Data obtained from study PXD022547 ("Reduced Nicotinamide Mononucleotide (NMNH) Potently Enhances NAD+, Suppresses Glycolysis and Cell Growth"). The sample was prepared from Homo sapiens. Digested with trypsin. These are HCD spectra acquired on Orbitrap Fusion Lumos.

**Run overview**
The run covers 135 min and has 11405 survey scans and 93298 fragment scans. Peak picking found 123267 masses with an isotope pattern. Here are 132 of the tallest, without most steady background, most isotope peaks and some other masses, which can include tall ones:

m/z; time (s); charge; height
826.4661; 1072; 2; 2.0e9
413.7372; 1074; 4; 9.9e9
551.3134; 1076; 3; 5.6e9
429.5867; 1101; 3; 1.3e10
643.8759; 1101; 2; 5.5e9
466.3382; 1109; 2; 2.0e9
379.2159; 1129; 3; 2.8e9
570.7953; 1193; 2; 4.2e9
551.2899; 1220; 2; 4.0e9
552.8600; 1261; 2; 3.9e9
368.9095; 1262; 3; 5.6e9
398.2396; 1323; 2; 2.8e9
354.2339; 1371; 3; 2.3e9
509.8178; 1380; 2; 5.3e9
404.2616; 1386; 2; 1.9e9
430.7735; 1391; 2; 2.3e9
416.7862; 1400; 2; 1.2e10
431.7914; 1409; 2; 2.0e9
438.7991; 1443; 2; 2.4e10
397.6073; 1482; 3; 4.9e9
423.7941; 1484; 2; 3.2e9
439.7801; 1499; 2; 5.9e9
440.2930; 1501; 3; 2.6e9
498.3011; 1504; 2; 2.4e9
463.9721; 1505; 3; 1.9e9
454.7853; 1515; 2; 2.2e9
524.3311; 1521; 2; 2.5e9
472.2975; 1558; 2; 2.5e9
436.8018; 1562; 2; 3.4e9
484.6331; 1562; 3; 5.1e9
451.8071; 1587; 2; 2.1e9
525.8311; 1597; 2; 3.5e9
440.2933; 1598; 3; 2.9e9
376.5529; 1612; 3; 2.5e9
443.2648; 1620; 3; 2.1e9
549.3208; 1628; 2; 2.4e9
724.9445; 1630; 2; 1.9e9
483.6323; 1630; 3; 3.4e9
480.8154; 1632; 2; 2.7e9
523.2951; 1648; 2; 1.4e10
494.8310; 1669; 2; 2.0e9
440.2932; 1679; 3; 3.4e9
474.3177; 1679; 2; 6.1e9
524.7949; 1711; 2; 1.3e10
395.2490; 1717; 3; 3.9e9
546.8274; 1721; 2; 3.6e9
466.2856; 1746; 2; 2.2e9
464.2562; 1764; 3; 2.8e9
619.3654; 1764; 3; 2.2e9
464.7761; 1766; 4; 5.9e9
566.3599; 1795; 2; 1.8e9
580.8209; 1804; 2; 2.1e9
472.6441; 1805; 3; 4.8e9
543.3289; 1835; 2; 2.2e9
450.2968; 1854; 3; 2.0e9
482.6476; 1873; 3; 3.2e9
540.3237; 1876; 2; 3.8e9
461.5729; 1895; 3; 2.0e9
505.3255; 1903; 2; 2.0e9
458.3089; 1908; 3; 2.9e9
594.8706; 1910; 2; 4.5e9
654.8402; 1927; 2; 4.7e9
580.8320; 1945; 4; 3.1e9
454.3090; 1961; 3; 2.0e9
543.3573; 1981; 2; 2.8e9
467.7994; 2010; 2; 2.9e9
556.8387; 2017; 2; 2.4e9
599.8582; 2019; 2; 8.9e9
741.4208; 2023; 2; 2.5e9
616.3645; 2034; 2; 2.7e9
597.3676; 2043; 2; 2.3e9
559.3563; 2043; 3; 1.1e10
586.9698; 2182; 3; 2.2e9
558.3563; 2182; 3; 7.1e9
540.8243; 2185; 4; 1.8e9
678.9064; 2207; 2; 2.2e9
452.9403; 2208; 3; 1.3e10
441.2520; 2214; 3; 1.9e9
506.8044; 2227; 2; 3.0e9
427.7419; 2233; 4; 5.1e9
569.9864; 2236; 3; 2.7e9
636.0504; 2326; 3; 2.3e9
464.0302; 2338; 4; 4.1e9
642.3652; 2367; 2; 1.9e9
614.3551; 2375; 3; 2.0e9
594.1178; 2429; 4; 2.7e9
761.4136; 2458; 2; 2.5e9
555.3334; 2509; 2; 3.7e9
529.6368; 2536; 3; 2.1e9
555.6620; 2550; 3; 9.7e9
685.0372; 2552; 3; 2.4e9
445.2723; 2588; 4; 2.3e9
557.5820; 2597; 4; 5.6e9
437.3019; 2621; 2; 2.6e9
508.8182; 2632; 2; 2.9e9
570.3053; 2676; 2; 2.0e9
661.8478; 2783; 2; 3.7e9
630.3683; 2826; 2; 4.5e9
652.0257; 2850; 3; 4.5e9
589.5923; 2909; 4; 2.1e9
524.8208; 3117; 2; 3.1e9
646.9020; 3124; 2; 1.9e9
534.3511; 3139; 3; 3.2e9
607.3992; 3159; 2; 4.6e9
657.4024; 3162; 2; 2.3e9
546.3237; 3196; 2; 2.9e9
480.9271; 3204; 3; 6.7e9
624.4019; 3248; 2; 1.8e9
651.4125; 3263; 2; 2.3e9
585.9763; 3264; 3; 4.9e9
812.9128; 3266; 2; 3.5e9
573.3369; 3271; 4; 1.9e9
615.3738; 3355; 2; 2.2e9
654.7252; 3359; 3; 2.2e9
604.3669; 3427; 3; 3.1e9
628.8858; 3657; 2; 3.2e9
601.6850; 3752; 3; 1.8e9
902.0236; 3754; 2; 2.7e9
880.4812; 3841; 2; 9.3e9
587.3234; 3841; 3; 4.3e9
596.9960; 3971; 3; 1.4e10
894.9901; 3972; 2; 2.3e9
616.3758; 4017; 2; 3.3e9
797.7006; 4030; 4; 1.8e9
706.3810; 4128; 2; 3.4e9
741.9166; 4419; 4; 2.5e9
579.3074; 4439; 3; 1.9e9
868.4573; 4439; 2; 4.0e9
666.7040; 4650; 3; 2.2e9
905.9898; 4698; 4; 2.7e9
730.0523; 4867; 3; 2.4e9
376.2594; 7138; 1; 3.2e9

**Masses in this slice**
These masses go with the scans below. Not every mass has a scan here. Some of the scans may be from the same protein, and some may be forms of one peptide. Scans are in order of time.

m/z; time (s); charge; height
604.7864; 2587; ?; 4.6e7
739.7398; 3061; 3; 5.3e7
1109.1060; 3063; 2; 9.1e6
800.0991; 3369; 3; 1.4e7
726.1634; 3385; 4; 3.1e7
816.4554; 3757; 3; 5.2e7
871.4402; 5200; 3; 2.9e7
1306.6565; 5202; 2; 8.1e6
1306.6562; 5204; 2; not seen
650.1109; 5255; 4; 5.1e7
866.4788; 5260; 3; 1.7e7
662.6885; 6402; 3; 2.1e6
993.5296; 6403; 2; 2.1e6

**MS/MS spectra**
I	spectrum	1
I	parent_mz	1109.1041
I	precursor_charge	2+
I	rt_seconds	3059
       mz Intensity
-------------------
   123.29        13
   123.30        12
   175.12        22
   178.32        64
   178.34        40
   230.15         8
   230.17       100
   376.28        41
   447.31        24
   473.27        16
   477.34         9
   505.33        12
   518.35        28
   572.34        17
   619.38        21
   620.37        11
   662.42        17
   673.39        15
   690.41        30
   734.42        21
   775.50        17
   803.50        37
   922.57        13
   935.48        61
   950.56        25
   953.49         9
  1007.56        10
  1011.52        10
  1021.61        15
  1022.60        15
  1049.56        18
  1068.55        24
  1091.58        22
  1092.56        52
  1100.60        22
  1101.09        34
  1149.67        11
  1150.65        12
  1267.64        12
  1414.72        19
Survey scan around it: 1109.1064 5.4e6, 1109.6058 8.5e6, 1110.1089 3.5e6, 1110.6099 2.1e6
Candidate: K[TMT6plex]FNALFAQGNYSEAAK[TMT6plex] (probable, 85%) or [TMT6plex]-KFNALFAQGNYSEAAK[TMT6plex] (outside chance, 15%)
Protein: Clathrin heavy chain 1 (CLTC, Q00610)
Fragment assignments, taking the likeliest candidate: 376.28 = y1; 447.31 = y2; 518.35 = y3; 734.42 = y5; 1011.52 = y7; 1068.55 = y8; 1267.64 = y10; 1414.72 = y11; 505.33 = b2; 619.38 = b3; 690.41 = b4; 803.50 = b5; 950.56 = b6; 1021.61 = b7; 1149.67 = b8; 673.39 = b4-NH3; 477.34 = a2; 662.42 = a4; 775.50 = a5; 922.57 = a6; 1100.60 = p-NH3++; 230.17 = whole tag; 1101.09 = p-NH3++ isotope

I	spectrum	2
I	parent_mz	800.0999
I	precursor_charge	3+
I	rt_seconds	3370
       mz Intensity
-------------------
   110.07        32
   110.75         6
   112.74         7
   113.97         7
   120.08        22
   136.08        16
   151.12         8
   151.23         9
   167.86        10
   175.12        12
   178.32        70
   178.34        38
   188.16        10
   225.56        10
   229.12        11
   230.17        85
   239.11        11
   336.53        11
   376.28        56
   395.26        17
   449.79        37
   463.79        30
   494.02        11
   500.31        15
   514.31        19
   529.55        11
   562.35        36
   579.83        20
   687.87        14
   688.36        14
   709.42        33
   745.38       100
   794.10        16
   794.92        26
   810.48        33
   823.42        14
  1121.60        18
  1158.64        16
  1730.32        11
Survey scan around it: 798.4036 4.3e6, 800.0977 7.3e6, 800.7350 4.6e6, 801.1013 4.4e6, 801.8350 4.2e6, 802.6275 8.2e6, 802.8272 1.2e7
Candidate: [TMT6plex]-MK[TMT6plex]AHTMTDDVTFWK[TMT6plex] (secure, 99%)
Protein: Clathrin heavy chain 1 (CLTC, Q00610)
Fragment assignments: 376.28 = y1; 562.35 = y2; 709.42 = y3; 810.48 = y4; 395.26 = b3++; 463.79 = b4++; 514.31 = b5++; 1158.64 = b6; 579.83 = b6++; 687.87 = b8++; 745.38 = b9++; 794.92 = b10++; 1121.60 = y7-H2O; 794.10 = p-H2O+++; 239.11 = int(HT); 110.07 = H immonium; 120.08 = F immonium; 230.17 = whole tag

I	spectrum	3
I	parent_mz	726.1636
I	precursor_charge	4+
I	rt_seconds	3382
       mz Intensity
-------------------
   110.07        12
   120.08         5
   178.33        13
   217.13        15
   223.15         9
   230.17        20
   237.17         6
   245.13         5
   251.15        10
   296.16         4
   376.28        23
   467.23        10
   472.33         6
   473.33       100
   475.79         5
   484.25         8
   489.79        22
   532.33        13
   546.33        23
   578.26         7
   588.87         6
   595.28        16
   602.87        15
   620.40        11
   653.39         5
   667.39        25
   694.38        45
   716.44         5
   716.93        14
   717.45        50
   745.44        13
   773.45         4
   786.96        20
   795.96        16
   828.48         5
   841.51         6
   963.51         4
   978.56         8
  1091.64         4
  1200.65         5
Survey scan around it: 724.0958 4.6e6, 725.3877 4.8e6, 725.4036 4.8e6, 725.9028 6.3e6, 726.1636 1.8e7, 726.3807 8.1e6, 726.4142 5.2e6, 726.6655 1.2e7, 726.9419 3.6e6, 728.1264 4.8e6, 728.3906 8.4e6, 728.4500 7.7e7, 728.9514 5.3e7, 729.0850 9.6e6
Candidate: GQAGGK[TMT6plex]LHIIEVGTPPTGNQPFPK[TMT6plex] (secure, 98%)
Protein: Clathrin heavy chain 1 (CLTC, Q00610)
Fragment assignments: 376.28 = y1; 473.33 = y2; 237.17 = y2++; 620.40 = y3; 717.45 = y4; 841.51 = b7; 978.56 = b8; 489.79 = b8++; 1091.64 = b9; 546.33 = b9++; 602.87 = b10++; 667.39 = b11++; 716.93 = b12++; 745.44 = b13++; 795.96 = b14++; 828.48 = y5-NH3; 786.96 = b14-H2O++; 217.13 = int(PF-CO); 223.15 = int(LH-CO); 245.13 = int(PF); 251.15 = int(LH); 296.16 = int(TPP); 467.23 = int(PPTGN); 595.28 = int(PPTGNQ); 110.07 = H immonium; 120.08 = F immonium; 230.17 = whole tag

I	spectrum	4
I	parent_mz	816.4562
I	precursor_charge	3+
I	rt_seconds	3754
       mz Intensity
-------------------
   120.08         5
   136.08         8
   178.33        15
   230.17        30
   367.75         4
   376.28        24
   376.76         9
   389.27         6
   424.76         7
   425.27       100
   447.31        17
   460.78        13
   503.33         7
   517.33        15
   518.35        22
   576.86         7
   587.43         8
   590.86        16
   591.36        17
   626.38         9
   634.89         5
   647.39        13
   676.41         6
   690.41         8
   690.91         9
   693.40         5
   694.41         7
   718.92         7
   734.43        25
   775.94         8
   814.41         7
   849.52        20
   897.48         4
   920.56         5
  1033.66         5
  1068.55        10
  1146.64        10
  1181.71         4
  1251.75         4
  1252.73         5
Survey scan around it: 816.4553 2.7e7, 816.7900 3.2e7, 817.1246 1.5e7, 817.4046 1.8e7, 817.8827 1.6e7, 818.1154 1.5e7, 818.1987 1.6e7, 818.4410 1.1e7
Relative to scan 1, this peptide measures about 230.15 Da heavier. The peaks in common include scan 1's y1, y2, y3, y5 and y8. Moved by the same mass: scan 1's b3 to 849.52, b4 to 920.56, b5 to 1033.66, b7 to 1251.75.
Candidate: [TMT6plex]-K[TMT6plex]FN[Deamidated]ALFAQGNYSEAAK[TMT6plex] (secure, 99%)
Protein: Clathrin heavy chain 1 (CLTC, Q00610)
Fragment assignments: 376.28 = y1; 447.31 = y2; 518.35 = y3; 647.39 = y4; 734.43 = y5; 897.48 = y6; 1068.55 = y8; 587.43 = b1; 367.75 = b2++; 849.52 = b3; 425.27 = b3++; 920.56 = b4; 460.78 = b4++; 1033.66 = b5; 517.33 = b5++; 590.86 = b6++; 1251.75 = b7; 626.38 = b7++; 690.41 = b8++; 718.92 = b9++; 775.94 = b10++; 120.08 = F immonium; 136.08 = Y immonium; 230.17 = whole tag; 591.36 = b6++ isotope; 690.91 = b8++ isotope

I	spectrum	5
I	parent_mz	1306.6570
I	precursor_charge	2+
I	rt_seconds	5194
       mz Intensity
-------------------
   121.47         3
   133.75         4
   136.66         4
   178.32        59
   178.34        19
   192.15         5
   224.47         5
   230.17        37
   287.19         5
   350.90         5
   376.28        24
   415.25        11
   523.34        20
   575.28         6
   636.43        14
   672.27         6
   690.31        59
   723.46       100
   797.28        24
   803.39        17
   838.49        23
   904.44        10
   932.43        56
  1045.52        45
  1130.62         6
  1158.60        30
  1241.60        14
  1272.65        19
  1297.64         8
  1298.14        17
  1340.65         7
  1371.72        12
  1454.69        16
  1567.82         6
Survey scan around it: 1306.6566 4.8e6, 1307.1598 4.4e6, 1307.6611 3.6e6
Candidate: [TMT6plex]-GQC[Carbamidomethyl]DLELINVC[Carbamidomethyl]NEN[Deamidated]SLFK[TMT6plex] (secure, 99%)
Protein: Clathrin heavy chain 1 (CLTC, Q00610)
Fragment assignments: 376.28 = y1; 523.34 = y2; 636.43 = y3; 723.46 = y4; 838.49 = y5; 1241.60 = y8; 1567.82 = y11; 287.19 = b1; 415.25 = b2; 575.28 = b3; 690.31 = b4; 803.39 = b5; 932.43 = b6; 1045.52 = b7; 1158.60 = b8; 1272.65 = b9; 1371.72 = b10; 904.44 = a6; 1297.64 = p-H2O++; 1298.14 = p-NH3++; 230.17 = whole tag

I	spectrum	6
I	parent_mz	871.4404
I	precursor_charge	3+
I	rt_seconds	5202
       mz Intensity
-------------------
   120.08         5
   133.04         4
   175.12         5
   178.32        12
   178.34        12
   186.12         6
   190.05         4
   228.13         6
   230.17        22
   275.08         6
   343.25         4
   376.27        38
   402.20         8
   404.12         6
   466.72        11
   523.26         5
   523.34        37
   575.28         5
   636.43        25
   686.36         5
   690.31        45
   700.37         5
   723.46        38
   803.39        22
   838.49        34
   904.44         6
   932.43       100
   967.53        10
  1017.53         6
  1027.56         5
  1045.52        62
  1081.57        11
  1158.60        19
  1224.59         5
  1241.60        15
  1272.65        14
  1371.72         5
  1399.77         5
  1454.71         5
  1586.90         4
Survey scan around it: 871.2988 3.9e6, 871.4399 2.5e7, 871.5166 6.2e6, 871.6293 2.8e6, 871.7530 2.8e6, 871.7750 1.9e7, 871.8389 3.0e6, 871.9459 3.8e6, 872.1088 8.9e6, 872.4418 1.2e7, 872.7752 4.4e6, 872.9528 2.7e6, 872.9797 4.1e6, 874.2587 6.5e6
Same neutral mass as scan 5, in a different charge state and at about the same time. Recurring here: that scan's b9, b10, y1, y2, y3, y4, y5 and y8.
Candidate: [TMT6plex]-GQC[Carbamidomethyl]DLELINVC[Carbamidomethyl]NEN[Deamidated]SLFK[TMT6plex] (secure, 99%)
Protein: Clathrin heavy chain 1 (CLTC, Q00610)
Fragment assignments: 376.27 = y1; 523.34 = y2; 636.43 = y3; 723.46 = y4; 838.49 = y5; 967.53 = y6; 1081.57 = y7; 1241.60 = y8; 1454.71 = y10; 575.28 = b3; 690.31 = b4; 803.39 = b5; 932.43 = b6; 1045.52 = b7; 1158.60 = b8; 1272.65 = b9; 1371.72 = b10; 904.44 = a6; 1017.53 = a7; 228.13 = int(IN); 275.08 = int(C[Carbamidomethyl]N); 404.12 = int(QC[Carbamidomethyl]D); 120.08 = F immonium; 133.04 = C(cam) immonium; 230.17 = whole tag

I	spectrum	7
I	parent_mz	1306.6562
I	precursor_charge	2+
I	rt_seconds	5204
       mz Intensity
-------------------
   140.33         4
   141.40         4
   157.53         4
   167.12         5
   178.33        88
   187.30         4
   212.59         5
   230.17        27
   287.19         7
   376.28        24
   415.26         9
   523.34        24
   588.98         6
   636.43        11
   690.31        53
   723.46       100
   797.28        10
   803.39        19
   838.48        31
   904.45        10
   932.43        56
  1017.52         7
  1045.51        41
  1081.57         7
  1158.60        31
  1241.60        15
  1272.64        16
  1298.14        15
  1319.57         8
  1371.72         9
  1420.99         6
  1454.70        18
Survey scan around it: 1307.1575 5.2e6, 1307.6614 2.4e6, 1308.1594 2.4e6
Same neutral mass as scan 6, at another charge and at about the same time. The peaks in common include that scan's y1, y2, y3, y4, y5, y7, y8 and y10.
Candidate: [TMT6plex]-GQC[Carbamidomethyl]DLELINVC[Carbamidomethyl]NEN[Deamidated]SLFK[TMT6plex] (secure, 99%)
Protein: Clathrin heavy chain 1 (CLTC, Q00610)
Fragment assignments: 376.28 = y1; 523.34 = y2; 636.43 = y3; 723.46 = y4; 838.48 = y5; 1081.57 = y7; 1241.60 = y8; 1454.70 = y10; 287.19 = b1; 415.26 = b2; 690.31 = b4; 803.39 = b5; 932.43 = b6; 1045.51 = b7; 1158.60 = b8; 1272.64 = b9; 1371.72 = b10; 1017.52 = a7; 1298.14 = p-NH3++; 230.17 = whole tag

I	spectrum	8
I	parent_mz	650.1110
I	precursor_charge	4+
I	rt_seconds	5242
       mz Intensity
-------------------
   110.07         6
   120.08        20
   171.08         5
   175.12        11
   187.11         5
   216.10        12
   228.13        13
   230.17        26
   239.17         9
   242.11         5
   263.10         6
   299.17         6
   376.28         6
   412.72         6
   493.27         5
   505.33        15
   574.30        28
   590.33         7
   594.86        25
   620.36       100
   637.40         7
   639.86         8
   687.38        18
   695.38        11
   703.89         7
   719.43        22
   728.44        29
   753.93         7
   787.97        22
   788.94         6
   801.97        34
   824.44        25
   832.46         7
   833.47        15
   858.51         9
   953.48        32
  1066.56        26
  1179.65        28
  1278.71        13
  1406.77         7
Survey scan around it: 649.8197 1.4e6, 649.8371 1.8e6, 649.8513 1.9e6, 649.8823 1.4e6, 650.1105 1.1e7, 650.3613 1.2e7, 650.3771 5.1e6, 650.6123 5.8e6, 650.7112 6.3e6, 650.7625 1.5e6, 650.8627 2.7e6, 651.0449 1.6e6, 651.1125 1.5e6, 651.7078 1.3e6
Candidate: K[TMT6plex]FDVNTSAVQVLIEHIGNLDR (secure, 99%)
Protein: Clathrin heavy chain 1 (CLTC, Q00610)
Fragment assignments: 175.12 = y1; 574.30 = y5; 687.38 = y6; 824.44 = y7; 412.72 = y7++; 953.48 = y8; 1066.56 = y9; 1179.65 = y10; 590.33 = y10++; 1278.71 = y11; 639.86 = y11++; 1406.77 = y12; 703.89 = y12++; 788.94 = y14++; 832.46 = y15++; 505.33 = b2; 620.36 = b3; 719.43 = b4; 833.47 = b5; 695.38 = y12-NH3++; 216.10 = int(NT); 228.13 = int(VQ); 263.10 = int(FD); 299.17 = int(AVQ); 493.27 = int(LIEH); 110.07 = H immonium; 120.08 = F immonium; 230.17 = whole tag

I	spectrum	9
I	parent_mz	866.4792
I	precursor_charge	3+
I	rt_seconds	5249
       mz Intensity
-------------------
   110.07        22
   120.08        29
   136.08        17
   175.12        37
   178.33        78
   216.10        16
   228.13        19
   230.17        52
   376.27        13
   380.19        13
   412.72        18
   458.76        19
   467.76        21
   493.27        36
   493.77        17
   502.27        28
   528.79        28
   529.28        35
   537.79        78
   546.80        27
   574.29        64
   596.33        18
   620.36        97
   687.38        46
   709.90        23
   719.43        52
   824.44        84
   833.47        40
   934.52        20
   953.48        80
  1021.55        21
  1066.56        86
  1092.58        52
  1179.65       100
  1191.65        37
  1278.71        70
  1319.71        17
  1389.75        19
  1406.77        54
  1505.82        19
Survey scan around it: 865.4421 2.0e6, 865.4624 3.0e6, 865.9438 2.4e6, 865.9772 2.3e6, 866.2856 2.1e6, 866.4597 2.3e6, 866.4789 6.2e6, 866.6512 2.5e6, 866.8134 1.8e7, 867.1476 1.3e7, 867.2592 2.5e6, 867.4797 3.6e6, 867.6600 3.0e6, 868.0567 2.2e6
The same neutral mass as scan 8, at another charge and at about the same time. The peaks in common include that scan's y6, y7, y7++, y8, y9, y10, y11 and y12.
Candidate: K[TMT6plex]FDVNTSAVQVLIEHIGNLDR (secure, 99%)
Protein: Clathrin heavy chain 1 (CLTC, Q00610)
Fragment assignments: 175.12 = y1; 574.29 = y5; 687.38 = y6; 824.44 = y7; 412.72 = y7++; 953.48 = y8; 1066.56 = y9; 1179.65 = y10; 1278.71 = y11; 1406.77 = y12; 620.36 = b3; 719.43 = b4; 833.47 = b5; 934.52 = b6; 467.76 = b6++; 1021.55 = b7; 1092.58 = b8; 546.80 = b8++; 1191.65 = b9; 596.33 = b9++; 1319.71 = b10; 709.90 = b11++; 1389.75 = y12-NH3; 458.76 = b6-H2O++; 502.27 = b7-H2O++; 537.79 = b8-H2O++; 216.10 = int(NT); 228.13 = int(VQ); 380.19 = int(IEH); 110.07 = H immonium; 120.08 = F immonium; 230.17 = whole tag

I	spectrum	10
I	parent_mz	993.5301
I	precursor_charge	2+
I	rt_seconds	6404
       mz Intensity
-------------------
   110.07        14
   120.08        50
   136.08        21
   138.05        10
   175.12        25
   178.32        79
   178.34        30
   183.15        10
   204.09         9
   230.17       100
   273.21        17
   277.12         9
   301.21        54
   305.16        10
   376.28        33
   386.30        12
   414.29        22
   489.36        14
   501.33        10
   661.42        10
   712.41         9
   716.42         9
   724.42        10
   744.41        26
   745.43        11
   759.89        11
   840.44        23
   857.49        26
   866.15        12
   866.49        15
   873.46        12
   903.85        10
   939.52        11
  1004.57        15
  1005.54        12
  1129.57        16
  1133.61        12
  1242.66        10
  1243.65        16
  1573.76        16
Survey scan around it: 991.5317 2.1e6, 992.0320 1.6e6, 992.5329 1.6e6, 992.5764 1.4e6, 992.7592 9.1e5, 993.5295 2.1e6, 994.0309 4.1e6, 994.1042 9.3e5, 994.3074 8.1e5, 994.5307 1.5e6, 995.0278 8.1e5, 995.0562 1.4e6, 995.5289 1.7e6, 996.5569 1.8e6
Candidate: [TMT6plex]-AISNELFEEAFAIFR (secure, 99%)
Protein: Clathrin heavy chain 1 (CLTC, Q00610)
Fragment assignments: 175.12 = y1; 724.42 = y6; 1129.57 = y9; 1242.66 = y10; 301.21 = b1; 414.29 = b2; 501.33 = b3; 744.41 = b5; 857.49 = b6; 1004.57 = b7; 1133.61 = b8; 305.16 = y2-NH3; 273.21 = a1; 386.30 = a2; 716.42 = a5; 120.08 = F immonium; 230.17 = whole tag; 1243.65 = y10 isotope

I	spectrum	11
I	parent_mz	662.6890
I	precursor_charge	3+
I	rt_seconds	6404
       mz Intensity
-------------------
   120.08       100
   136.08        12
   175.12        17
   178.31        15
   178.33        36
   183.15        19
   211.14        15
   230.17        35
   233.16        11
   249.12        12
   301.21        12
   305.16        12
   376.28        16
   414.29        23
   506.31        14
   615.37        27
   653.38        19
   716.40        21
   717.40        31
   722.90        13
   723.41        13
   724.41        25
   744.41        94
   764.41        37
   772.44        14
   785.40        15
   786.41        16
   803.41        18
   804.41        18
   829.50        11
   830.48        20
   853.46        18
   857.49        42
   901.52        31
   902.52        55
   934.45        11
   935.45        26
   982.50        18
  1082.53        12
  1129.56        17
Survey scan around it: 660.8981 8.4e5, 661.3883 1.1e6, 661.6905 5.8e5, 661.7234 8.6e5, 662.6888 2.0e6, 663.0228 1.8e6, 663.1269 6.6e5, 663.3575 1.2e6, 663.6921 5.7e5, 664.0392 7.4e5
Same neutral mass as scan 10, in a different charge state and at about the same time. The peaks in common include scan 10's b1, b2, b5, b6, y1, y6 and y9.
Candidate: [TMT6plex]-AISNELFEEAFAIFR (secure, 99%)
Protein: Clathrin heavy chain 1 (CLTC, Q00610)
Fragment assignments: 175.12 = y1; 506.31 = y4; 653.38 = y5; 724.41 = y6; 853.46 = y7; 982.50 = y8; 1129.56 = y9; 301.21 = b1; 414.29 = b2; 615.37 = b4; 744.41 = b5; 857.49 = b6; 305.16 = y2-NH3; 829.50 = a6; 120.08 = F immonium; 230.17 = whole tag

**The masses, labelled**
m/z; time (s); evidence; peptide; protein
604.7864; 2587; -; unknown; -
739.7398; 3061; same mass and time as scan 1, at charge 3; K[TMT6plex]FNALFAQGNYSEAAK[TMT6plex] (site uncertain); CLTC
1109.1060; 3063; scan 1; K[TMT6plex]FNALFAQGNYSEAAK[TMT6plex] (site uncertain); CLTC
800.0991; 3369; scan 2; [TMT6plex]-MK[TMT6plex]AHTMTDDVTFWK[TMT6plex]; CLTC
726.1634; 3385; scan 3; GQAGGK[TMT6plex]LHIIEVGTPPTGNQPFPK[TMT6plex]; CLTC
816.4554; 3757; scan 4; [TMT6plex]-K[TMT6plex]FN[Deamidated]ALFAQGNYSEAAK[TMT6plex]; CLTC
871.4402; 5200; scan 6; [TMT6plex]-GQC[Carbamidomethyl]DLELINVC[Carbamidomethyl]NEN[Deamidated]SLFK[TMT6plex]; CLTC
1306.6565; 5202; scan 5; [TMT6plex]-GQC[Carbamidomethyl]DLELINVC[Carbamidomethyl]NEN[Deamidated]SLFK[TMT6plex]; CLTC
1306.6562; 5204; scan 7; [TMT6plex]-GQC[Carbamidomethyl]DLELINVC[Carbamidomethyl]NEN[Deamidated]SLFK[TMT6plex]; CLTC
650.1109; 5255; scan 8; K[TMT6plex]FDVNTSAVQVLIEHIGNLDR; CLTC
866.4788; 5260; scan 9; K[TMT6plex]FDVNTSAVQVLIEHIGNLDR; CLTC
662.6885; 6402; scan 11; [TMT6plex]-AISNELFEEAFAIFR; CLTC
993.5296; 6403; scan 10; [TMT6plex]-AISNELFEEAFAIFR; CLTC

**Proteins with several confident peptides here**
- Scans 1, 2, 3, 4, 5, 6, 7, 8, 9, 10 and 11: 6 peptides of Clathrin heavy chain 1 (CLTC, Q00610). These scans cover residues 99-112, 222-245, 367-382, 924-941 and 1059-1094 of its 1675 residues.